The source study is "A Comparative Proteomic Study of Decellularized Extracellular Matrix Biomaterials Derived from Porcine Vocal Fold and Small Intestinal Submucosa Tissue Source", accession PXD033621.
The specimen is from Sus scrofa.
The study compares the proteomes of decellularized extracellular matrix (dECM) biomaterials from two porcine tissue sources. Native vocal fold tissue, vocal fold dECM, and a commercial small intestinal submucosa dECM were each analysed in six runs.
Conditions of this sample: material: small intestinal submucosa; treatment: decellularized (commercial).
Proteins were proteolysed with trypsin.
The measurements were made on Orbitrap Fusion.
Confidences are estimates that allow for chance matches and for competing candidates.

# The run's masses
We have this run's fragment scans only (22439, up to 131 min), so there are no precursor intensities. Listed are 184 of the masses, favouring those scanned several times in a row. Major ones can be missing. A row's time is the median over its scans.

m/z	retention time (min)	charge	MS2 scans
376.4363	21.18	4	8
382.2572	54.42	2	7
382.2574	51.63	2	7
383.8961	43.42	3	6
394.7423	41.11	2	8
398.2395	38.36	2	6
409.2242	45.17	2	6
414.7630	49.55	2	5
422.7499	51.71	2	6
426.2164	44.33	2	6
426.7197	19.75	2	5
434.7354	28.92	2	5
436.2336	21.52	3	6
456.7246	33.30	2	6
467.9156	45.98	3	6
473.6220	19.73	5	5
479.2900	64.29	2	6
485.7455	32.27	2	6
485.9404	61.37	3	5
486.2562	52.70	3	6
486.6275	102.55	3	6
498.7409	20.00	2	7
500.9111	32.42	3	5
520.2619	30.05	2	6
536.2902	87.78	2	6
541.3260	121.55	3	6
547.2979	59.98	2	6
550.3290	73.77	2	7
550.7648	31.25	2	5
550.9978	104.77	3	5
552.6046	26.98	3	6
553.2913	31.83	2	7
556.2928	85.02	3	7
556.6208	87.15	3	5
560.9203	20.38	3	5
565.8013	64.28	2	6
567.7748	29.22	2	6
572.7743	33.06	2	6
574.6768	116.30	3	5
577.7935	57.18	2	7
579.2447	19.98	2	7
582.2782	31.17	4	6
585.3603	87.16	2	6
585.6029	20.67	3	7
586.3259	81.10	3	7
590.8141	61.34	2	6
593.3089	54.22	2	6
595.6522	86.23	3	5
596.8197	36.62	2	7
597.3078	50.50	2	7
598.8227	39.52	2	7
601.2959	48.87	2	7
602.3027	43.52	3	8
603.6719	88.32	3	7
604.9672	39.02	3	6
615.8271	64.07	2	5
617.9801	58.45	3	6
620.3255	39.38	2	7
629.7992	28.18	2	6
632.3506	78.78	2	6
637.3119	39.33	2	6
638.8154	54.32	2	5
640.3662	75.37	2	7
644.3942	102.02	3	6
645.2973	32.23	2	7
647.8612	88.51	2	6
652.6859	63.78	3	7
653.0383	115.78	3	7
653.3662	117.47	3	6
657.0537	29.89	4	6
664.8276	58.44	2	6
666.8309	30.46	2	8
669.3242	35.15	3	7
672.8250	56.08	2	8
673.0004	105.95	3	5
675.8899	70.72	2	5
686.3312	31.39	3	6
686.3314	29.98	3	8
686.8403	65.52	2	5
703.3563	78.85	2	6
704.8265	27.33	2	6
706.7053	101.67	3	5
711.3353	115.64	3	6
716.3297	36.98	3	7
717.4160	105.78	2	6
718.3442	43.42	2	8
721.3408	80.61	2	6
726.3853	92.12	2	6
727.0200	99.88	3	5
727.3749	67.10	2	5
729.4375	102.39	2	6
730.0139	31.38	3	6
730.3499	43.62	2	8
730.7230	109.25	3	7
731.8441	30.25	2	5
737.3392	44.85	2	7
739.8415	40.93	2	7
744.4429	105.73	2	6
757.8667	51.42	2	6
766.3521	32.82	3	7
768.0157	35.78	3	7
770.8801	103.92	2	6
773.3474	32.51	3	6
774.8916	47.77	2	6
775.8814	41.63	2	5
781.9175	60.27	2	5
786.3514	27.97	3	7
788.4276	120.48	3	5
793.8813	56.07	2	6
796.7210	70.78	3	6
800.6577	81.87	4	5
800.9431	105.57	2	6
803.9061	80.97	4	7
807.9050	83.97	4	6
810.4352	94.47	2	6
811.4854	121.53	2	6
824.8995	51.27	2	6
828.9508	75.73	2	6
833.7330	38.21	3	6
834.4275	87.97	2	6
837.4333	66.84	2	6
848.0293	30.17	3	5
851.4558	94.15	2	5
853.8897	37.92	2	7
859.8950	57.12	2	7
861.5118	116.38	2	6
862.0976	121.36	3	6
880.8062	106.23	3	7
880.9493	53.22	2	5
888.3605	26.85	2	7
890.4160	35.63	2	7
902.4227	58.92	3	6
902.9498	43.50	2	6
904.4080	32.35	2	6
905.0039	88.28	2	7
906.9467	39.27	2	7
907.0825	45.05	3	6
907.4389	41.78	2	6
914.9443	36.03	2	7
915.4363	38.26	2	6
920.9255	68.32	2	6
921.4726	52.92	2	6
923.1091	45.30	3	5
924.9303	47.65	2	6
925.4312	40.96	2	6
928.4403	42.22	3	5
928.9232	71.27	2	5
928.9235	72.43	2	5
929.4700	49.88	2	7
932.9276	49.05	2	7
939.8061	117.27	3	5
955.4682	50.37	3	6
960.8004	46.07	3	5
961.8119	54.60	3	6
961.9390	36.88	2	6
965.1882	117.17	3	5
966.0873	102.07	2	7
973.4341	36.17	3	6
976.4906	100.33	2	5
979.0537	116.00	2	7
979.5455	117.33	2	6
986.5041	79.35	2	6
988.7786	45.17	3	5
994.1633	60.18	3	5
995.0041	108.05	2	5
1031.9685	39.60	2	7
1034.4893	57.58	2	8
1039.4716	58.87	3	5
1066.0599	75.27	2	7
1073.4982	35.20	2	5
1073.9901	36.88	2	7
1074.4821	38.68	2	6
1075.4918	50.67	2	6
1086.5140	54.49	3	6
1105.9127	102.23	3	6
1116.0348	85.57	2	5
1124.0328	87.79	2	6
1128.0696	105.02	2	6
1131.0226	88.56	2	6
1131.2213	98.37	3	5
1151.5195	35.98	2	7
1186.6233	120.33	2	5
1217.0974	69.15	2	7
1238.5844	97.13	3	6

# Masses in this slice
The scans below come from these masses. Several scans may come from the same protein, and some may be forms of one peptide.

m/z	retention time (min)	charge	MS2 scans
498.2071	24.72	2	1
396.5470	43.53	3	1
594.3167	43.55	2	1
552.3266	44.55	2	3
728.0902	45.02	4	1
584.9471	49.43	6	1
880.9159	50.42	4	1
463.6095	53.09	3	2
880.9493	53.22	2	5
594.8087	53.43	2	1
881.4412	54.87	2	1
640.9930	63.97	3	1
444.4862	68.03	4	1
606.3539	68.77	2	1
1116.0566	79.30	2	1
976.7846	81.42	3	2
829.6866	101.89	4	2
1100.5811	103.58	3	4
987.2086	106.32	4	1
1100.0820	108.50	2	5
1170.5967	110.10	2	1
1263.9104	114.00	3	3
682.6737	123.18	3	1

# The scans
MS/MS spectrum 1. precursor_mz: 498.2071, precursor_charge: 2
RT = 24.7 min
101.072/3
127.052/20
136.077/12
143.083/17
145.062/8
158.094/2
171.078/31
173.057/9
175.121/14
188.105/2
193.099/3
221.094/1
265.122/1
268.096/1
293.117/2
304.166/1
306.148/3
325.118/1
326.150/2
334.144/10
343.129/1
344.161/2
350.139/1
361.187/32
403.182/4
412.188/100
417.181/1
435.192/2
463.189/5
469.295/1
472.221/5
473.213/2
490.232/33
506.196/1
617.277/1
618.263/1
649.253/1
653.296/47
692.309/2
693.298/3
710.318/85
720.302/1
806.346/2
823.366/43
Assignments: 175.121 is y1 +R, 304.166 is y2 +E, 361.187 is y3 +G, 490.232 is y4 +E, 653.296 is y5 +Y, 710.318 is y6 +G, 823.366 is y7 +P(+15.99), 412.188 is y7 2+, 173.057 is b2 +GD, 343.129 is b4 +P(+15.99)G, 506.196 is b5 +Y, 158.094 is y1-NH3, 344.161 is y3-NH3, 472.221 is y4-H2O, 692.309 is y6-H2O, 693.298 is y6-NH3, 806.346 is y7-NH3, 403.182 is y7-H2O 2+, 268.096 is b3-H2O, 325.118 is b4-H2O, 145.062 is a2, 143.083 is P(+15.99)G-CO internal, 171.078 is P(+15.99)G internal, 193.099 is GY-CO internal, 221.094 is GY internal, 265.122 is YE-CO internal, 293.117 is YE internal, 334.144 is P(+15.99)GY internal, 350.139 is GYE internal, 463.189 is P(+15.99)GYE internal, 649.253 is P(+15.99)GYEGE internal, 136.077 is imm Y
Peptide: GDP(+15.99)GYEGER
Confidence: fairly high
Alternative assignments: none

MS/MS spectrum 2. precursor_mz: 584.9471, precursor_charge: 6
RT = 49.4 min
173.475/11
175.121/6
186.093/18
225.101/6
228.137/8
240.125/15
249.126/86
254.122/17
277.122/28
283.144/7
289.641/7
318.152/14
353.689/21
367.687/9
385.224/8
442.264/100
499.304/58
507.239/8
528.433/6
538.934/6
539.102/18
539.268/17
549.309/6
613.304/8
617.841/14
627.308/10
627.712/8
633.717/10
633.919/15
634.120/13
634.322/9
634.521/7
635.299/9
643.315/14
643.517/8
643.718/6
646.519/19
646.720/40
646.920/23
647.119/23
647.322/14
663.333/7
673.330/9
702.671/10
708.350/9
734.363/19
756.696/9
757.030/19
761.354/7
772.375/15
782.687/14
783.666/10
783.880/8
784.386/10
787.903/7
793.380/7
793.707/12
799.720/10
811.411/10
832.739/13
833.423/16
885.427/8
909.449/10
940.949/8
Assignments: 175.121 is y1 +R, 499.304 is y4 +PNI, 442.264 is y7 2+ +LRD, 549.309 is y9 2+ +VD, 617.841 is y10 2+ +H, 940.949 is y15 2+, 673.330 is y16 3+ +H, 756.696 is y18 3+ +YS, 538.934 is y28 6+, 277.122 is b2 +FE, 385.224 is y3-NH3, 811.411 is y13-NH3 2+, 249.126 is a2, 228.137 is AGV internal, 283.144 is PGQ internal, 539.102 is y28 6+ iso1, 539.268 is y28 6+ iso2, 757.030 is y18 3+ iso1
Peptide: FEPGQSHAGVVQYSHNQM(+15.99)QEHVDLRDPNIR
Confidence: fairly high
Alternative assignments: none

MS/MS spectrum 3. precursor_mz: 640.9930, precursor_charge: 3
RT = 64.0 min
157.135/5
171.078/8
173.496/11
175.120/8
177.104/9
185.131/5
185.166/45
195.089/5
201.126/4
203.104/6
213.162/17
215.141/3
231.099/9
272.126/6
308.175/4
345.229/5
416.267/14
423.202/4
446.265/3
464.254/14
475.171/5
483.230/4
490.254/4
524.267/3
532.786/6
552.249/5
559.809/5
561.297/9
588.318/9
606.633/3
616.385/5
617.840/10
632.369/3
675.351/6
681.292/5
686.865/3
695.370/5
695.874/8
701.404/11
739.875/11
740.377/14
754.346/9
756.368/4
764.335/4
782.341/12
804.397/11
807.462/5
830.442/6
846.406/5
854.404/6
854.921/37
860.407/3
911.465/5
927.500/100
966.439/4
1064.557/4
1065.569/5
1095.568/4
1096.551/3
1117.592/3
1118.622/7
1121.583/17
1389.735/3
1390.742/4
Assignments: 175.120 is y1 +R, 345.229 is y3 +VA, 416.267 is y4 +A, 588.318 is y6 +GD, 701.404 is y7 +I, 830.442 is y8 +E, 927.500 is y9 +P, 464.254 is y9 2+, 1064.557 is y10 +H, 532.786 is y10 2+, 1121.583 is y11 +G, 561.297 is y11 2+, 617.840 is y12 2+ +I, 675.351 is y13 2+ +D, 739.875 is y14 2+ +E, 804.397 is y15 2+ +E, 854.921 is y16 2+ +T, 911.465 is y17 2+ +L, 213.162 is b2 +VL, 524.267 is y10-NH3 2+, 846.406 is y16-NH3 2+, 185.166 is a2, 195.089 is GH internal, 203.104 is TE-CO internal, 215.141 is LT internal, 231.099 is TE internal, 308.175 is IGH internal, 423.202 is DIGH internal, 475.171 is TEED internal, 740.377 is y14 2+ iso1, 1065.569 is y10 iso1
Peptide: VLTEEDIGHPEIGDAVAR
Confidence: high
Alternative assignments: none

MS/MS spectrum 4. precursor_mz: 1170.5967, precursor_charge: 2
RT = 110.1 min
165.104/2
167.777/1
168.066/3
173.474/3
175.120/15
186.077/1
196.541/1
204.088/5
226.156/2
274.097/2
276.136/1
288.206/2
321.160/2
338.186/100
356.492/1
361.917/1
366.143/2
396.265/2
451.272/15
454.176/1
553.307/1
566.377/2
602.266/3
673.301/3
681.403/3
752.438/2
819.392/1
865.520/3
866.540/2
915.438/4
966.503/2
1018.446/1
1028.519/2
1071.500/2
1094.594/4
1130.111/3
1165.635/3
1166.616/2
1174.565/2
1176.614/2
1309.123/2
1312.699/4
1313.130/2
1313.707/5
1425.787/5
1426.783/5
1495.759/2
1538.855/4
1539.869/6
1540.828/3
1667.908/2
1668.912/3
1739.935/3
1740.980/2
Assignments: 175.120 is y1 +R, 338.186 is y2 +Y, 451.272 is y3 +I, 602.266 is y4 +C(+47.98), 673.301 is y5 +A, 915.438 is y7 +LE, 1028.519 is y8 +L, 226.156 is b2 +KP, 396.265 is b4 +GI, 566.377 is b6 +GL, 681.403 is b7 +D, 752.438 is b8 +A, 865.520 is b9 +I, 1094.594 is b11 +ND, 1165.635 is b12 +A, 1312.699 is b13 +F, 1425.787 is b14 +L, 1538.855 is b15 +L, 1667.908 is b16 +E, 321.160 is y2-NH3, 553.307 is PGIGLD internal, 1313.707 is b13 iso1, 1426.783 is b14 iso1, 1539.869 is b15 iso1, 1668.912 is b16 iso1
Peptide: KPGIGLDAINDAFLLEAC(+47.98)IYR
Confidence: fairly high
Alternative assignments: none

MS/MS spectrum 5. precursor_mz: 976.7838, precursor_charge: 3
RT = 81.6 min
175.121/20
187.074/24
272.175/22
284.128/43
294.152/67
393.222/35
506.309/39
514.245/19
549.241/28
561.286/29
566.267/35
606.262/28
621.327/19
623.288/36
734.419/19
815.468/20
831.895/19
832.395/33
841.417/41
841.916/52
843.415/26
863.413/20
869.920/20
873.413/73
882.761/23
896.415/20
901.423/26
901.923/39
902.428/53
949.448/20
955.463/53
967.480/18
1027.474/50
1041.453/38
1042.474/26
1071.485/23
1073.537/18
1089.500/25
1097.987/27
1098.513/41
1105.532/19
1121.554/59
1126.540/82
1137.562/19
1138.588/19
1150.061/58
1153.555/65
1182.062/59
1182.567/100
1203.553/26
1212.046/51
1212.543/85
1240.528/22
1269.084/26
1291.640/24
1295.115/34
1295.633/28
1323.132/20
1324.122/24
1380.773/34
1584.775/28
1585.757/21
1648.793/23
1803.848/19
Assignments: 294.152 is y2 +M(+15.99)K, 393.222 is y3 +V, 506.309 is y4 +I, 734.419 is y6 +LD, 1137.562 is y9 +C(+58.01)EI, 873.413 is y15 2+, 901.923 is y16 2+ +G, 1153.555 is y21 2+, 1182.062 is y22 2+ +G, 1323.132 is y25 2+ +GPQ, 284.128 is b3 +GPE, 566.267 is b6 +GPQ, 623.288 is b7 +G, 1027.474 is b11, 514.245 is b11 2+, 1126.540 is b12 +V, 831.895 is b18 2+, 896.415 is b19 2+ +E, 1041.453 is b21 2+ +C(+58.01)E, 1097.987 is b22 2+ +I, 1212.046 is b24 2+ +LD, 1584.775 is y14-CH4SO, 841.417 is y15-CH4SO 2+, 869.920 is y16-CH4SO 2+, 1121.554 is y21-CH4SO 2+, 1150.061 is y22-CH4SO 2+, 549.241 is b6-NH3, 606.262 is b7-NH3, 955.463 is parent-CH4SO 3+, 561.286 is PP(+15.99)GHVG internal, 832.395 is b18 2+ iso1, 841.916 is y15-CH4SO 2+ iso1, 902.428 is y16 2+ iso1, 1182.567 is y22 2+ iso1, 1212.543 is b24 2+ iso1
Peptide: GPEGPQGPP(+15.99)GHVGPP(+15.99)GPDEC(+58.01)EILDIVM(+15.99)K
Confidence: very low
Alternative assignments: none

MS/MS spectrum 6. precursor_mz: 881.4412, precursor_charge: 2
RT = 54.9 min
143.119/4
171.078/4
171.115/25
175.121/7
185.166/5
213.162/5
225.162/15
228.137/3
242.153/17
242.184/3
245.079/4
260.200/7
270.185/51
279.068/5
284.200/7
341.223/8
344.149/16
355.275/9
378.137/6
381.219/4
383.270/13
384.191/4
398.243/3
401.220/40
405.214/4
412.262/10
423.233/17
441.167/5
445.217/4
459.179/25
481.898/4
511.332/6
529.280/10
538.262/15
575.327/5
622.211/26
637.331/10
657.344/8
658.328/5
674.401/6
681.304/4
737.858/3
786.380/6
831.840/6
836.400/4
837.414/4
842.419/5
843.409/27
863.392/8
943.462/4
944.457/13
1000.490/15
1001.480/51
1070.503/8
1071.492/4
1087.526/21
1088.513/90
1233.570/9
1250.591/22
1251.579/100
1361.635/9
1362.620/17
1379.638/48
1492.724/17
Assignments: 175.121 is y1 +R, 401.220 is y3 +PE, 529.280 is y4 +Q, 657.344 is y5 +Q, 786.380 is y6 +Q(+0.98), 843.409 is y7 +G, 944.457 is y8 +T, 1001.480 is y9 +G, 1088.513 is y10 +S, 1251.579 is y11 +Y, 1379.638 is y12 +Q, 1492.724 is y13 +L, 171.115 is b2 +VA, 270.185 is b3 +V, 383.270 is b4 +L, 511.332 is b5 +Q, 674.401 is b6 +Y, 384.191 is y3-NH3, 1070.503 is y10-H2O, 1071.492 is y10-NH3, 1233.570 is y11-H2O, 1361.635 is y12-H2O, 1362.620 is y12-NH3, 737.858 is y13-H2O 2+, 143.119 is a2, 355.275 is a4, 185.166 is VL-CO internal, 213.162 is VL internal, 242.153 is LQ internal, 284.200 is AVL internal, 341.223 is VLQ internal, 412.262 is AVLQ internal
Peptide: VAVLQYSGTGQ(+0.98)QQPER
Confidence: low
Alternative assignments: VAVLQYSGTGQQ(+0.98)QPER - low
The site of the modification is ambiguous.

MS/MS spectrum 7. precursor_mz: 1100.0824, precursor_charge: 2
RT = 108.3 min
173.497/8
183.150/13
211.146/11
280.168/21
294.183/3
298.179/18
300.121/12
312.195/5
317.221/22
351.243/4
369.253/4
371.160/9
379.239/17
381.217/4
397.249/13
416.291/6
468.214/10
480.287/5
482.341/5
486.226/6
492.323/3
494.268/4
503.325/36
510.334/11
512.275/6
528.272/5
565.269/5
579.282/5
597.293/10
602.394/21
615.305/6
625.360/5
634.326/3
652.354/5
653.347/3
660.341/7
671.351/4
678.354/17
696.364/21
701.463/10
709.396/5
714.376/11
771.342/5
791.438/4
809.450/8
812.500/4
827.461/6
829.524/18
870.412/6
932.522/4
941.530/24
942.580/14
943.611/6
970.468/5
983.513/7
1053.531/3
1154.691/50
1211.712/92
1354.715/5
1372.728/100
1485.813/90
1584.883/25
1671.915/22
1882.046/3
Assignments: 317.221 is y3 +GIK, 416.291 is y4 +V, 503.325 is y5 +S, 602.394 is y6 +V, 701.463 is y7 +V, 829.524 is y8 +Q, 1154.691 is y11 +PDI, 1211.712 is y12 +G, 1372.728 is y13 +C(+58.01), 1485.813 is y14 +L, 1584.883 is y15 +V, 1671.915 is y16 +S, 1882.046 is y18 +PL, 941.530 is y18 2+, 528.272 is b5, 615.305 is b6 +S, 714.376 is b7 +V, 827.461 is b8 +L, 812.500 is y8-NH3, 1354.715 is y13-H2O, 678.354 is y13-NH3 2+, 932.522 is y18-H2O 2+, 300.121 is b3-H2O, 597.293 is b6-H2O, 696.364 is b7-H2O, 809.450 is b8-H2O, 970.468 is b9-H2O, 183.150 is PL-CO internal, 211.146 is PL internal, 280.168 is PLS-H2O internal, 294.183 is TPL-H2O internal, 298.179 is PLS internal, 312.195 is TPL internal, 397.249 is PLSV internal, 510.334 is PLSVL internal, 671.351 is PLSVLC(+58.01) internal
Peptide: DTTPLSVLC(+58.01)GPDIQVVSVGIK
Confidence: high
Alternative assignments: none

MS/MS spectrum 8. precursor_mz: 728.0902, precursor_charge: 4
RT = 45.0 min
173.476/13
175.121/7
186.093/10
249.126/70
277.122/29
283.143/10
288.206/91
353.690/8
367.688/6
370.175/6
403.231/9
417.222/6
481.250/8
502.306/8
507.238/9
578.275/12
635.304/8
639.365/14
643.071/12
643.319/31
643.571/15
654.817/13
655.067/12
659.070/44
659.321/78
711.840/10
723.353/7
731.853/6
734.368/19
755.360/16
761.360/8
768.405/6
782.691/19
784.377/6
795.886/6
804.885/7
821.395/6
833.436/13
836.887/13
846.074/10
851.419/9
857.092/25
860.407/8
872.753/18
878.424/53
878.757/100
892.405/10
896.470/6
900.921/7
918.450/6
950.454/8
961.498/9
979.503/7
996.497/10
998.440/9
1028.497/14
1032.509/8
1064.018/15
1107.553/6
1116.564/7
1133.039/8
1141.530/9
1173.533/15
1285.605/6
Assignments: 175.121 is y1 +R, 288.206 is y2 +L, 403.231 is y3 +D, 502.306 is y4 +V, 639.365 is y5 +H, 768.405 is y6 +E, 896.470 is y7 +Q, 1285.605 is y10 +NQM(+15.99), 711.840 is y11 2+ +H, 755.360 is y12 2+ +S, 836.887 is y13 2+ +Y, 900.921 is y14 2+ +Q, 950.454 is y15 2+ +V, 1028.497 is y17 2+ +GV, 1064.018 is y18 2+ +A, 784.377 is y20 3+ +SH, 846.074 is y22 3+ +GQ, 878.424 is y23 3+ +P, 659.070 is y23 4+, 277.122 is b2 +FE, 979.503 is y8-CH4SO, 723.353 is y12-CH4SO 2+, 804.885 is y13-CH4SO 2+, 892.405 is y14-NH3 2+, 918.450 is y15-CH4SO 2+, 996.497 is y17-CH4SO 2+, 249.126 is a2, 283.143 is PGQ internal, 370.175 is PGQS internal, 507.238 is PGQSH internal, 578.275 is PGQSHA internal, 659.321 is y23 4+ iso1, 878.757 is y23 3+ iso1
Peptide: FEPGQSHAGVVQYSHNQM(+15.99)QEHVDLR
Confidence: high
Alternative assignments: none

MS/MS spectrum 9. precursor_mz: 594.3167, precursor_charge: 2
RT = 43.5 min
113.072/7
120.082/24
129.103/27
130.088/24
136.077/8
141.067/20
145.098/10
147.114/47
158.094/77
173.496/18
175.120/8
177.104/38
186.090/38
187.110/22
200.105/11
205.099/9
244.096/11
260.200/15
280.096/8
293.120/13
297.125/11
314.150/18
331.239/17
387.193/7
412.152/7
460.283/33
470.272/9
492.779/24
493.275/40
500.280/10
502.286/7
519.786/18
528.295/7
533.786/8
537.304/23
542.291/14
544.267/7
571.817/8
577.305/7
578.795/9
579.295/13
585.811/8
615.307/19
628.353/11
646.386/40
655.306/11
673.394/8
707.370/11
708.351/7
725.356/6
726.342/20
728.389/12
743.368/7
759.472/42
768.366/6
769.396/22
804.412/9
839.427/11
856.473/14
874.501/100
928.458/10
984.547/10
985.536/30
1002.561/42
Assignments: 147.114 is y1 +K, 260.200 is y2 +I, 331.239 is y3 +A, 460.283 is y4 +E, 646.386 is y5 +K(+58.01), 759.472 is y6 +L, 874.501 is y7 +D, 1002.561 is y8 +Q, 537.304 is y9 2+ +A, 186.090 is b2 +NA, 314.150 is b3 +Q, 928.458 is b8, 129.103 is y1-H2O, 130.088 is y1-NH3, 984.547 is y8-H2O, 985.536 is y8-NH3, 492.779 is y8-H2O 2+, 493.275 is y8-NH3 2+, 528.295 is y9-H2O 2+, 297.125 is b3-NH3, 412.152 is b4-NH3, 158.094 is a2, 585.811 is parent-NH3 2+, 200.105 is AQ internal, 244.096 is QD internal, 387.193 is K(+58.01)EA internal, 500.280 is LK(+58.01)EA internal, 544.267 is DLK(+58.01)E internal
Peptide: NAQDLK(+58.01)EAIK
Confidence: medium
Alternative assignments: none

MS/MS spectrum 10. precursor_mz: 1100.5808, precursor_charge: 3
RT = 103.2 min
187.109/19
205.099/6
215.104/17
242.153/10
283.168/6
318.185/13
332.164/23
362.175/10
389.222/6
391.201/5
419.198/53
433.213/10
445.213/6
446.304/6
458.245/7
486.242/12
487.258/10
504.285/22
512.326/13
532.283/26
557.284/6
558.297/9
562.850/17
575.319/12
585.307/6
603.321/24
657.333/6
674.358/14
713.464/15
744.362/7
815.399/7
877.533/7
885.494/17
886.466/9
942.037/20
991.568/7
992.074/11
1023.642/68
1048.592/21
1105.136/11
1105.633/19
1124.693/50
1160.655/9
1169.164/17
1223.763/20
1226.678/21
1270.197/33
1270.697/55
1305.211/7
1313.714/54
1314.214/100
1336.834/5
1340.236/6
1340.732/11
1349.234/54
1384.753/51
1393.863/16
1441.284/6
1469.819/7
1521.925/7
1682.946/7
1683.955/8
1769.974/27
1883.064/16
Assignments: 446.304 is y4, 713.464 is y7 +PGI, 1023.642 is y10 +PGR, 512.326 is y10 2+, 1124.693 is y11 +T, 562.850 is y11 2+, 1223.763 is y12 +V, 1393.863 is y14 +GL, 1521.925 is y15 +Q, 1682.946 is y16 +C(+58.01), 1769.974 is y17 +S, 885.494 is y17 2+, 1883.064 is y18 +I, 942.037 is y18 2+, 991.568 is y19 2+ +V, 1048.592 is y20 2+ +N, 1105.136 is y21 2+ +L, 1169.164 is y22 2+ +Q, 1226.678 is y23 2+ +D, 1270.197 is y24 2+ +S, 1313.714 is y25 2+ +S, 1349.234 is y26 2+ +A, 1384.753 is y27 2+ +A, 1441.284 is y28 2+ +L, 215.104 is b2 +DV, 362.175 is b3 +F, 419.198 is b4 +G, 532.283 is b5 +L, 603.321 is b6 +A, 674.358 is b7 +A, 1160.655 is y22-NH3 2+, 1305.211 is y25-NH3 2+, 1340.236 is y26-H2O 2+, 585.307 is b6-H2O, 187.109 is a2, 391.201 is a4, 504.285 is a5, 205.099 is FG internal, 242.153 is QL internal, 318.185 is FGL internal, 389.222 is FGLA internal, 992.074 is y19 2+ iso1, 1105.633 is y21 2+ iso1, 1270.697 is y24 2+ iso1, 1314.214 is y25 2+ iso1, 1340.732 is y26-H2O 2+ iso1, 1683.955 is y16 iso1
Peptide: DVFGLAASSDQLNVISC(+58.01)QGLVTPGRPGISLVK
Confidence: high
Alternative assignments: none

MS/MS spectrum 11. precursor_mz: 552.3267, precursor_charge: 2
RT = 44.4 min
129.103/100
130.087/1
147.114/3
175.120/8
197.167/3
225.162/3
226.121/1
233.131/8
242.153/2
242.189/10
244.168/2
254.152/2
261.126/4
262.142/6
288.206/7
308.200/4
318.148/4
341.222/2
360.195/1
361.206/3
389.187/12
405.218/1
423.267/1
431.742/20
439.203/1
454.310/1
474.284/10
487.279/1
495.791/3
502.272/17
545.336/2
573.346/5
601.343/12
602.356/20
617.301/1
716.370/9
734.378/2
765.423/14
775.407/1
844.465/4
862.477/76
Assignments: 147.114 is y1 +K, 262.142 is y2 +D, 361.206 is y3 +V, 545.336 is y5 +AL, 602.356 is y6 +G, 765.423 is y7 +Y, 862.477 is y8 +P, 431.742 is y8 2+, 495.791 is y9 2+ +K, 242.189 is b2 +LK, 129.103 is y1-H2O, 130.087 is y1-NH3, 844.465 is y8-H2O, 487.279 is y9-NH3 2+, 225.162 is b2-NH3, 233.131 is PY-CO internal, 242.153 is GAL internal, 261.126 is PY internal, 318.148 is PYG internal, 341.222 is GALV internal, 389.187 is PYGA internal, 405.218 is YGAL internal, 502.272 is PYGAL internal, 601.343 is PYGALV internal
Peptide: LKPYGALVDK
Confidence: high
Alternative assignments: none

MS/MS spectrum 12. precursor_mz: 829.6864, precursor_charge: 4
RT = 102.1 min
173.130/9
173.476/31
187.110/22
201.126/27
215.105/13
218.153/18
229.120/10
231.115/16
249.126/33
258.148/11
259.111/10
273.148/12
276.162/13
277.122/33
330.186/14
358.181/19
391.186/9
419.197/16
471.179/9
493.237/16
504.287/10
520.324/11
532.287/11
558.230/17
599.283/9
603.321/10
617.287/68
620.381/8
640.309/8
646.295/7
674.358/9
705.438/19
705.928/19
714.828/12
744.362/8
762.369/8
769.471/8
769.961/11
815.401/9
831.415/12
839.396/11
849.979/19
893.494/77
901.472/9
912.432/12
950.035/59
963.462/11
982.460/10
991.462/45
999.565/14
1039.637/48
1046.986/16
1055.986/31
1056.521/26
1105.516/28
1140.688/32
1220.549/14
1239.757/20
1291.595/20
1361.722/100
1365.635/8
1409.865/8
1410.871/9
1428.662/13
Assignments: 1039.637 is y10, 520.324 is y10 2+, 1140.688 is y11 +T, 1239.757 is y12 +V, 620.381 is y12 2+, 1409.865 is y14 +GL, 705.438 is y14 2+, 769.471 is y15 2+ +Q, 849.979 is y16 2+ +C(+58.01), 893.494 is y17 2+ +S, 950.035 is y18 2+ +I, 999.565 is y19 2+ +V, 215.105 is b2 +DV, 419.197 is b4 +FG, 532.287 is b5 +L, 603.321 is b6 +A, 674.358 is b7 +A, 963.462 is b10 +SSD, 187.110 is a2, 504.287 is a5, 258.148 is GIS internal, 1410.871 is y14 iso1
Peptide: DVFGLAASSDQLNVISC(+58.01)QGLVTP(+15.99)GRPGISLVK
Confidence: very low
Alternative assignments: DVFGLAASSDQLNVISC(+58.01)QGLVTPGRP(+15.99)GISLVK - very low
The site of the modification is ambiguous.

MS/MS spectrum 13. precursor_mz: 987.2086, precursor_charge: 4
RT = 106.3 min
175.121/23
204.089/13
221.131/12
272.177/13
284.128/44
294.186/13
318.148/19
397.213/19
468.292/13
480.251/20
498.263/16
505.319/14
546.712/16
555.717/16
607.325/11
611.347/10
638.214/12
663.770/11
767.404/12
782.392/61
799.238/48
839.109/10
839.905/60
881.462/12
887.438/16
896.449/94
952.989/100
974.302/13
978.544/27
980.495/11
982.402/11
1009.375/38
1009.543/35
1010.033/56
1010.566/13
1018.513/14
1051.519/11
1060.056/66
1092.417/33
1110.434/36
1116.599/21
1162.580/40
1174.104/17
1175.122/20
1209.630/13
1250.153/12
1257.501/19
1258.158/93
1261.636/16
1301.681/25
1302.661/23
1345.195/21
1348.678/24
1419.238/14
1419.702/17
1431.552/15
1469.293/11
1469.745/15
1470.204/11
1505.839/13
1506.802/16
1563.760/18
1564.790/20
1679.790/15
Assignments: 175.121 is y1 +R, 505.319 is y4 +TTK, 767.404 is y6 +FD, 881.462 is y7 +N, 1018.513 is y8 +H, 1162.580 is y10 +GS, 1261.636 is y11 +V, 1348.678 is y12 +S, 1419.702 is y13 +A, 1563.760 is y15 +GS, 782.392 is y15 2+, 839.905 is y16 2+ +D, 896.449 is y17 2+ +L, 952.989 is y18 2+ +L, 1009.543 is y19 2+ +I, 1060.056 is y20 2+ +T, 1116.599 is y21 2+ +I, 1174.104 is y22 2+ +D, 1209.630 is y23 2+ +A, 1258.158 is y24 2+ +P, 839.109 is y24 3+, 1301.681 is y25 2+ +S, 1345.195 is y26 2+ +S, 638.214 is b5, 799.238 is b6 +C(+58.01), 1009.375 is b8 +PI, 1110.434 is b9 +T, 1257.501 is b10 +F, 1431.552 is b12 +SS, 887.438 is y17-H2O 2+, 1092.417 is b9-H2O, 284.128 is PAD internal, 397.213 is PADI internal, 498.263 is PADIT internal, 611.347 is PADITI internal
Peptide: C(+58.01)PDYTC(+58.01)PITFSSPADITILLDGSASVGSHNFDTTKR
Confidence: fairly high
Alternative assignments: PC(+58.01)DYTC(+58.01)PITFSSPADITILLDGSASVGSHNFDTTKR - very low
The peaks leave doubt about the order of one residue pair.

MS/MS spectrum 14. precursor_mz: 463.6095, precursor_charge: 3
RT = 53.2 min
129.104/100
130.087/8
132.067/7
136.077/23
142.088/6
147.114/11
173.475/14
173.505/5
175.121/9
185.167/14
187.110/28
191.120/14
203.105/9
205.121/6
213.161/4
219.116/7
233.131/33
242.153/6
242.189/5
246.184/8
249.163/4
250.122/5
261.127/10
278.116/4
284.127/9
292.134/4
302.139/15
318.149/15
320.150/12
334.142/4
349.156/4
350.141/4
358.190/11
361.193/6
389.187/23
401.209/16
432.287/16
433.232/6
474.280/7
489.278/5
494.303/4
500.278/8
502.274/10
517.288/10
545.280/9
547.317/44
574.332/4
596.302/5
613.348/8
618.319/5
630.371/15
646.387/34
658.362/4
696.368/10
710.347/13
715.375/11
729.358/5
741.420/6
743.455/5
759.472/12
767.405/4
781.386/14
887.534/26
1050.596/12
Compared with scan 11, this peptide measures about 285.17 Da heavier. The peaks in common include scan 11's b2 and y1. Shifted by that mass, divided by the ion's charge: scan 11's y2 to 547.317 (y4 here), y3 to 646.387 (y5 here), y6 to 887.534 (y8 here), y7 to 1050.596 (y9 here), y8 2+ to 574.332 (y10 2+ here).
Assignments: 147.114 is y1 +K, 246.184 is y2 +V, 432.287 is y3 +K(+58.01), 547.317 is y4 +D, 646.387 is y5 +V, 759.472 is y6 +L, 887.534 is y8 +GA, 1050.596 is y9 +Y, 574.332 is y10 2+ +P, 242.189 is b2 +LK, 630.371 is b6, 743.455 is b7 +L, 129.104 is y1-H2O, 130.087 is y1-NH3, 517.288 is y9-NH3 2+, 613.348 is b11-NH3 2+, 242.153 is GAL internal, 292.134 is YGA internal, 318.149 is PYG internal, 389.187 is PYGA internal, 401.209 is VDK(+58.01) internal, 500.278 is VDK(+58.01)V internal, 502.274 is PYGAL internal, 136.077 is imm Y
Peptide: LKPYGALVDK(+58.01)VK
Confidence: medium
Alternative assignments: none

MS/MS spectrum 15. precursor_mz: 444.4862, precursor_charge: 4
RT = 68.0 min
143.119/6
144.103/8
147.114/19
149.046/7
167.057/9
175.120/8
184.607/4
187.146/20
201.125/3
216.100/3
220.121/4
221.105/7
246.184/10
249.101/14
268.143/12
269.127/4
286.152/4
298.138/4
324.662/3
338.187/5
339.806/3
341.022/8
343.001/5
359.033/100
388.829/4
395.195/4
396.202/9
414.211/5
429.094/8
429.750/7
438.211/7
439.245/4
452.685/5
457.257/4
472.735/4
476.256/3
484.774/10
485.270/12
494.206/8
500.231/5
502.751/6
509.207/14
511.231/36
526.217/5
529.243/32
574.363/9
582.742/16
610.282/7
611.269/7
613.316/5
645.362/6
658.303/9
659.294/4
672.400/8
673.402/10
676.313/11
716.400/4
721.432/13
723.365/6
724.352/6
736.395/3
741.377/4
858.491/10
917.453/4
Assignments: 147.114 is y1 +K, 246.184 is y2 +V, 574.363 is y5 +SQI, 721.432 is y6 +F, 858.491 is y7 +H, 429.750 is y7 2+, 286.152 is b2 +ER, 414.211 is b3 +Q, 529.243 is b4 +D, 676.313 is b5 +F, 917.453 is b7 +IQ, 484.774 is y8-H2O 2+, 485.270 is y8-NH3 2+, 736.395 is y12-H2O 2+, 268.143 is b2-H2O, 269.127 is b2-NH3, 396.202 is b3-H2O, 511.231 is b4-H2O, 658.303 is b5-H2O, 659.294 is b5-NH3, 476.256 is FSQI internal, 500.231 is QHFS internal
Peptide: ERQDFIQHFSQIVK
Confidence: high
Alternative assignments: none

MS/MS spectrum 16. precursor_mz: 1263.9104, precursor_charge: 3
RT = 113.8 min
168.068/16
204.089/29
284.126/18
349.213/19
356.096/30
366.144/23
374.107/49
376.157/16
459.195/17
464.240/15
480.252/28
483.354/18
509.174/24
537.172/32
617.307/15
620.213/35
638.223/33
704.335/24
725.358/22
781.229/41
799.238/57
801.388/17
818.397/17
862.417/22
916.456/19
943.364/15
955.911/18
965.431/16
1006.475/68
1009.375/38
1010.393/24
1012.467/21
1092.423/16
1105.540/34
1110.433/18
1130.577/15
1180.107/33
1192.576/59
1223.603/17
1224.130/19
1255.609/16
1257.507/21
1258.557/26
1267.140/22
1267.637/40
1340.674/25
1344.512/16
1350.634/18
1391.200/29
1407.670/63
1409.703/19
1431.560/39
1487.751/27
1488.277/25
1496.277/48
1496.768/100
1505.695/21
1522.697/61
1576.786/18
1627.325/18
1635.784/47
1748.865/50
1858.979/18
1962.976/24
Compared with scan 13, this peptide measures about 156.10 Da lighter. The peaks in common include scan 13's b5, b6, b8, b9, b10 and b12. Shifted by that mass: that scan's y7 to 725.358 (y6 here), y8 to 862.417 (y7 here), y10 to 1006.475 (y9 here), y11 to 1105.540 (y10 here), y12 to 1192.576 (y11 here).
Assignments: 349.213 is y3 +TTK, 464.240 is y4 +D, 725.358 is y6 +NF, 862.417 is y7 +H, 1006.475 is y9 +GS, 1105.540 is y10 +V, 1192.576 is y11 +S, 1350.634 is y13 +SA, 1407.670 is y14 +G, 704.335 is y14 2+, 1522.697 is y15 +D, 1635.784 is y16 +L, 818.397 is y16 2+, 1748.865 is y17 +L, 1180.107 is y23 2+, 1267.140 is y25 2+ +SS, 1340.674 is y26 2+ +F, 1391.200 is y27 2+ +T, 1496.277 is y29 2+ +PI, 1576.786 is y30 2+ +C(+58.01), 1627.325 is y31 2+ +T, 374.107 is b3 +C(+58.01)PD, 537.172 is b4 +Y, 638.223 is b5 +T, 799.238 is b6 +C(+58.01), 1009.375 is b8 +PI, 1110.433 is b9 +T, 1257.507 is b10 +F, 1344.512 is b11 +S, 1431.560 is b12 +S, 1487.751 is y29-NH3 2+, 356.096 is b3-H2O, 620.213 is b5-H2O, 781.229 is b6-H2O, 1092.423 is b9-H2O, 509.174 is a4, 284.126 is PAD internal, 376.157 is PDY internal, 1267.637 is y25 2+ iso1, 1496.768 is y29 2+ iso1
Peptide: C(+58.01)PDYTC(+58.01)PITFSSPADITILLDGSASVGSHNFDTTK
Confidence: high
Alternative assignments: none

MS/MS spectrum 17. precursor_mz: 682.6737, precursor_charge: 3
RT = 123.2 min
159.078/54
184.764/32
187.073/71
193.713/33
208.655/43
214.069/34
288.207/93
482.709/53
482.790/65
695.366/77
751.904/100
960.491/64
Assignments: 960.491 is y8, 695.366 is y12 2+, 751.904 is y13 2+ +I, 187.073 is b2 +DA, 159.078 is a2
Peptide: DAEEVISQTIH(+15.99)TIADM(+15.99)IK
Confidence: very low
Alternative assignments: none

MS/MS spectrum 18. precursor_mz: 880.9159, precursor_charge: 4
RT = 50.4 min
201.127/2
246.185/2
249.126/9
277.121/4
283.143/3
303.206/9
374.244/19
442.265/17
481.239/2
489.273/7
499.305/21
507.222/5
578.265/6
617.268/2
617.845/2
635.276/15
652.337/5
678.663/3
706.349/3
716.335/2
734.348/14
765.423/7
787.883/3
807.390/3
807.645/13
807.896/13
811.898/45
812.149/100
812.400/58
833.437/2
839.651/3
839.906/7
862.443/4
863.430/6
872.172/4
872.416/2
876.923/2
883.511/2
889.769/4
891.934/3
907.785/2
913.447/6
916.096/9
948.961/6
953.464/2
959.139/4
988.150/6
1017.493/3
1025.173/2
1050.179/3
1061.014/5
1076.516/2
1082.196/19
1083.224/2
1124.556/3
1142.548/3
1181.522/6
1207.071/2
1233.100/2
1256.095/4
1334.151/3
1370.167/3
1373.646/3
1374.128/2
Assignments: 499.305 is y4, 883.511 is y7 +LRD, 442.265 is y7 2+, 617.845 is y10 2+ +HVD, 891.934 is y14 2+, 948.961 is y15 2+ +N, 1017.493 is y16 2+ +H, 678.663 is y16 3+, 1061.014 is y17 2+ +S, 1142.548 is y18 2+ +Y, 1256.095 is y20 2+ +VQ, 1334.151 is y22 2+ +GV, 889.769 is y22 3+, 913.447 is y23 3+ +A, 959.139 is y24 3+ +H, 988.150 is y25 3+ +S, 1082.196 is y28 3+ +PGQ, 811.898 is y28 4+, 277.121 is b2 +FE, 249.126 is a2, 283.143 is PGQ internal, 812.149 is y28 4+ iso1, 812.400 is y28 4+ iso2
Peptide: FEPGQSHAGVVQYSHNQM(+31.99)QEHVDLRDPNIR
Confidence: low
Alternative assignments: none

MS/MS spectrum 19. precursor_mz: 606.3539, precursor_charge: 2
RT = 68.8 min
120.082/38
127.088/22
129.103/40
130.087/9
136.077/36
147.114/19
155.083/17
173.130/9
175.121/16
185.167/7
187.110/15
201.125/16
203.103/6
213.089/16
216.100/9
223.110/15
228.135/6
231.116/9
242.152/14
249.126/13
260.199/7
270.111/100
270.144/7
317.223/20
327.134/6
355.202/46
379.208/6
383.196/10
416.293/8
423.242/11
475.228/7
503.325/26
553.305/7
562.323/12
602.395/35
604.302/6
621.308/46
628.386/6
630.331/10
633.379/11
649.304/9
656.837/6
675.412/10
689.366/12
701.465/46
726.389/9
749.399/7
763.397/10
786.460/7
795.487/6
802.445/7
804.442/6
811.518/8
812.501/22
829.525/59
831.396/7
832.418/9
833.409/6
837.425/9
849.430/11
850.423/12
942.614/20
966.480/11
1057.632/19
Compared with scan 7, this peptide measures about 987.46 Da lighter. The peaks in common include that scan's y3, y4, y5, y6, y7 and y8.
Assignments: 147.114 is y1 +K, 260.199 is y2 +I, 317.223 is y3 +G, 416.293 is y4 +V, 503.325 is y5 +S, 602.395 is y6 +V, 701.465 is y7 +V, 829.525 is y8 +Q, 942.614 is y9 +I, 1057.632 is y10 +D, 155.083 is b2 +GP, 270.111 is b3 +D, 383.196 is b4 +I, 129.103 is y1-H2O, 130.087 is y1-NH3, 811.518 is y8-H2O, 812.501 is y8-NH3, 127.088 is a2, 355.202 is a4, 187.110 is VS internal, 213.089 is PD internal, 228.135 is QV internal, 242.152 is IQ internal, 553.305 is PDIQV internal
Peptide: GPDIQVVSVGIK
Confidence: high
Alternative assignments: none

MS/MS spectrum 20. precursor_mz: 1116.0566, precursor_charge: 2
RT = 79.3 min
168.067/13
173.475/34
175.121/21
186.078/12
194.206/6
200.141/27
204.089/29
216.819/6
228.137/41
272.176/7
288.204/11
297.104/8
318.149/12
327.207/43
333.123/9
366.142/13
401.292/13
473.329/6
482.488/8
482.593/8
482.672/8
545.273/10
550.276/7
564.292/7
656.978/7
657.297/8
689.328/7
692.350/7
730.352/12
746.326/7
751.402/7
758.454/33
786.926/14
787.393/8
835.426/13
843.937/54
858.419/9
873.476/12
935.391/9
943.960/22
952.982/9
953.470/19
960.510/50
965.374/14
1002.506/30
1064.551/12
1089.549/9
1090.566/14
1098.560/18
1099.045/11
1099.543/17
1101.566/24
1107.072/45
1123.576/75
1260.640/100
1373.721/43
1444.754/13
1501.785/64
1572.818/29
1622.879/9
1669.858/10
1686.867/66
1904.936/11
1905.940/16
Assignments: 175.121 is y1 +R, 288.204 is y2 +I, 401.292 is y3 +I, 758.454 is y6 +EVE, 873.476 is y7 +D, 960.510 is y8 +S, 1123.576 is y9 +Y, 1260.640 is y10 +H, 1373.721 is y11 +L, 1444.754 is y12 +A, 1501.785 is y13 +G, 751.402 is y13 2+, 1572.818 is y14 +A, 1686.867 is y15 +N, 843.937 is y15 2+, 1904.936 is y16 +W(+31.99), 952.982 is y16 2+, 1002.506 is y17 2+ +V, 228.137 is b2 +NL, 327.207 is b3 +V, 545.273 is b4 +W(+31.99), 730.352 is b6 +NA, 858.419 is b8 +GA, 1669.858 is y15-NH3, 835.426 is y15-NH3 2+, 943.960 is y16-H2O 2+, 1090.566 is b10-H2O, 200.141 is a2, 1107.072 is parent-H2O 2+, 318.149 is VW(+31.99) internal, 333.123 is W(+31.99)N internal, 1905.940 is y16 iso1
Peptide: NLVW(+31.99)NAGALHYSDEVEIIR
Confidence: fairly high
Alternative assignments: none

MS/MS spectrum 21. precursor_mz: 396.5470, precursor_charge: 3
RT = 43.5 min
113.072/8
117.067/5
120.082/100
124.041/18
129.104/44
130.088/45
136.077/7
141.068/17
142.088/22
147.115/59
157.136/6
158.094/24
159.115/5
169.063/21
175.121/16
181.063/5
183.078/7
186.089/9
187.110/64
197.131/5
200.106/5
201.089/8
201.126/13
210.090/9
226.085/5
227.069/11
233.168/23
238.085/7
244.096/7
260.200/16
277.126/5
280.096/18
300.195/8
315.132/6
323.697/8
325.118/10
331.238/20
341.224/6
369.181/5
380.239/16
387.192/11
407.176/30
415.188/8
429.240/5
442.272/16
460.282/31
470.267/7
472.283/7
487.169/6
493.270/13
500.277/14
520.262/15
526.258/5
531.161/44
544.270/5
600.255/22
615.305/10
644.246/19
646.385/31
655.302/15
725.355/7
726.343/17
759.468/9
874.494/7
Assignments: 147.115 is y1 +K, 260.200 is y2 +I, 331.238 is y3 +A, 460.282 is y4 +E, 646.385 is y5 +K(+58.01), 323.697 is y5 2+, 759.468 is y6 +L, 380.239 is y6 2+, 874.494 is y7 +D, 186.089 is b2 +NA, 129.104 is y1-H2O, 130.088 is y1-NH3, 442.272 is y4-H2O, 429.240 is y7-NH3 2+, 493.270 is y8-NH3 2+, 169.063 is b2-NH3, 158.094 is a2, 315.132 is AQD internal, 369.181 is K(+58.01)EA-H2O internal, 387.192 is K(+58.01)EA internal, 500.277 is LK(+58.01)EA internal, 544.270 is DLK(+58.01)E internal
Peptide: NAQDLK(+58.01)EAIK
Confidence: medium
Alternative assignments: none

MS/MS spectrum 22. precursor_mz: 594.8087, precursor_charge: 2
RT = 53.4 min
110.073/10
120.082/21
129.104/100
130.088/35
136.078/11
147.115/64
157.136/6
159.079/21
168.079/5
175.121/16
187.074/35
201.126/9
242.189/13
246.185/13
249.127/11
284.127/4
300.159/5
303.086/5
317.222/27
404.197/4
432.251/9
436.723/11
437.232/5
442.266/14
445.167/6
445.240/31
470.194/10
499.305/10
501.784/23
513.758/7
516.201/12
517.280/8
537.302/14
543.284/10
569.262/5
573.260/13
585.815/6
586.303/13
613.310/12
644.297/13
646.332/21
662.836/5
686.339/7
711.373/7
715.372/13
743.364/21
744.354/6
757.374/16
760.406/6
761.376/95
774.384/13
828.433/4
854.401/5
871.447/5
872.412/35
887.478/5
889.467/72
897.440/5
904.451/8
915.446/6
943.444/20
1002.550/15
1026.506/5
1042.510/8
Assignments: 147.115 is y1 +K, 246.185 is y2 +V, 317.222 is y3 +A, 432.251 is y4 +D, 761.376 is y7 +DS(+27.99)V, 889.467 is y8 +K, 445.240 is y8 2+, 1002.550 is y9 +L, 501.784 is y9 2+, 537.302 is y10 2+ +A, 187.074 is b2 +DA, 300.159 is b3 +L, 543.284 is b5 +KD, 757.374 is b7 +S(+27.99)V, 872.412 is b8 +D, 943.444 is b9 +A, 1042.510 is b10 +V, 129.104 is y1-H2O, 130.088 is y1-NH3, 743.364 is y7-H2O, 744.354 is y7-NH3, 436.723 is y8-NH3 2+, 854.401 is b8-H2O, 159.079 is a2, 915.446 is a9, 585.815 is parent-H2O 2+, 586.303 is parent-NH3 2+, 242.189 is LK internal
Peptide: DALKDS(+27.99)VDAVK
Confidence: fairly high
Alternative assignments: none

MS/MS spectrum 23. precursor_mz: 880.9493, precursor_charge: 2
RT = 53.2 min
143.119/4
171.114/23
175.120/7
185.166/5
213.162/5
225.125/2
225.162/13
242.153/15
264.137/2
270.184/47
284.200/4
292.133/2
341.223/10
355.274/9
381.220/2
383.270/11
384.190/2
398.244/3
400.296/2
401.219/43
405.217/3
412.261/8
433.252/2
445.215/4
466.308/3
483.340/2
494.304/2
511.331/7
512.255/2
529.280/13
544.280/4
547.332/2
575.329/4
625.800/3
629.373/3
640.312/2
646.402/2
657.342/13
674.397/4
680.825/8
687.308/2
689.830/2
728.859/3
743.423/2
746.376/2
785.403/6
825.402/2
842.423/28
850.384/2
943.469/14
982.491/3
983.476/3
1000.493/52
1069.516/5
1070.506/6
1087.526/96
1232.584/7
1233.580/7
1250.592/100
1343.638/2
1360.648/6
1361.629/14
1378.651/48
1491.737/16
Assignments: 175.120 is y1 +R, 401.219 is y3 +PE, 529.280 is y4 +Q, 657.342 is y5 +Q, 785.403 is y6 +Q, 842.423 is y7 +G, 943.469 is y8 +T, 1000.493 is y9 +G, 1087.526 is y10 +S, 1250.592 is y11 +Y, 625.800 is y11 2+, 1378.651 is y12 +Q, 689.830 is y12 2+, 1491.737 is y13 +L, 746.376 is y13 2+, 171.114 is b2 +VA, 270.184 is b3 +V, 383.270 is b4 +L, 511.331 is b5 +Q, 674.397 is b6 +Y, 384.190 is y3-NH3, 512.255 is y4-NH3, 640.312 is y5-NH3, 825.402 is y7-NH3, 982.491 is y9-H2O, 983.476 is y9-NH3, 1069.516 is y10-H2O, 1070.506 is y10-NH3, 1232.584 is y11-H2O, 1360.648 is y12-H2O, 1361.629 is y12-NH3, 680.825 is y12-H2O 2+, 494.304 is b5-NH3, 743.423 is b7-H2O, 143.119 is a2, 355.274 is a4, 646.402 is a6, 185.166 is VL-CO internal, 213.162 is VL internal, 242.153 is LQ internal, 264.137 is QY-CO internal, 284.200 is AVL internal, 292.133 is QY internal, 341.223 is VLQ internal, 405.217 is LQY internal, 412.261 is AVLQ internal, 1233.580 is y11-H2O iso1
Peptide: VAVLQYSGTGQQQPER
Confidence: high
Alternative assignments: none

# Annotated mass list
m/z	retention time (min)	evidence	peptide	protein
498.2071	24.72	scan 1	GDP(+15.99)GYEGER	Collagen alpha-1(VI) chain (A0A480QX91)
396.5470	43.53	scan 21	NAQDLK(+58.01)EAIK (uncertain)	Collagen alpha-1(VI) chain (A0A480QX91), if the peptide is right
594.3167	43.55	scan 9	NAQDLK(+58.01)EAIK (uncertain)	Collagen alpha-1(VI) chain (A0A480QX91), if the peptide is right
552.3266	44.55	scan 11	LKPYGALVDK	Collagen alpha-1(VI) chain (A0A480QX91)
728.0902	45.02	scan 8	FEPGQSHAGVVQYSHNQM(+15.99)QEHVDLR	Collagen alpha-1(VI) chain (A0A480QX91)
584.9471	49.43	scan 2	FEPGQSHAGVVQYSHNQM(+15.99)QEHVDLRDPNIR	Collagen alpha-1(VI) chain (A0A480QX91)
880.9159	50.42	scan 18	FEPGQSHAGVVQYSHNQM(+31.99)QEHVDLRDPNIR (only a guess)	Collagen alpha-1(VI) chain (A0A480QX91), if the peptide is right
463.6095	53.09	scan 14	LKPYGALVDK(+58.01)VK (uncertain)	Collagen alpha-1(VI) chain (A0A480QX91), if the peptide is right
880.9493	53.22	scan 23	VAVLQYSGTGQQQPER	Collagen alpha-1(VI) chain (A0A480QX91)
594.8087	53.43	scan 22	DALKDS(+27.99)VDAVK	Collagen alpha-1(VI) chain (A0A480QX91)
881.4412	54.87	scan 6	VAVLQYSGTGQ(+0.98)QQPER (site uncertain)	Collagen alpha-1(VI) chain (A0A480QX91)
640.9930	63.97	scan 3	VLTEEDIGHPEIGDAVAR	a variant or close relative of Farnesyl pyrophosphate synthase (A0A481DNJ7)
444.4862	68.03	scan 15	ERQDFIQHFSQIVK	Farnesyl pyrophosphate synthase (A0A481DNJ7)
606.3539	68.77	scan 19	GPDIQVVSVGIK	Collagen alpha-1(VI) chain (A0A480QX91)
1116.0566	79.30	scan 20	NLVW(+31.99)NAGALHYSDEVEIIR	Collagen alpha-1(VI) chain (A0A480QX91)
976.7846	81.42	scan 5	GPEGPQGPP(+15.99)GHVGPP(+15.99)GPDEC(+58.01)EILDIVM(+15.99)K (only a guess)	Collagen alpha-1(VI) chain (A0A480QX91), if the peptide is right
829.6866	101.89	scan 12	DVFGLAASSDQLNVISC(+58.01)QGLVTP(+15.99)GRPGISLVK (only a guess)	Collagen alpha-1(VI) chain (A0A480QX91), if the peptide is right
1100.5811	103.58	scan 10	DVFGLAASSDQLNVISC(+58.01)QGLVTPGRPGISLVK	Collagen alpha-1(VI) chain (A0A480QX91)
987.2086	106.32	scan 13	C(+58.01)PDYTC(+58.01)PITFSSPADITILLDGSASVGSHNFDTTKR	Collagen alpha-1(VI) chain (A0A480QX91)
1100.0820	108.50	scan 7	DTTPLSVLC(+58.01)GPDIQVVSVGIK	Collagen alpha-1(VI) chain (A0A480QX91)
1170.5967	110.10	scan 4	KPGIGLDAINDAFLLEAC(+47.98)IYR	Farnesyl pyrophosphate synthase (A0A481DNJ7)
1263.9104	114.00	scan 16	C(+58.01)PDYTC(+58.01)PITFSSPADITILLDGSASVGSHNFDTTK	Collagen alpha-1(VI) chain (A0A480QX91)
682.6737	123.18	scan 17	DAEEVISQTIH(+15.99)TIADM(+15.99)IK (only a guess)	Collagen alpha-1(VI) chain (A0A480QX91), if the peptide is right

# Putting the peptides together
- Scans 1, 2, 6, 7, 8, 10, 11, 13, 16, 19, 20, 22 and 23: 12 peptides of Collagen alpha-1(VI) chain (A0A480QX91). These scans cover residues 52-61, 83-101, 111-121, 263-271, 775-804, 859-911, 936-971 and 994-1009 of its 1149 residues. Scans 5, 9, 12, 14, 17, 18 and 21 may belong here too.
- Scans 3, 4 and 15: 3 peptides of Farnesyl pyrophosphate synthase (A0A481DNJ7) or of its close relatives.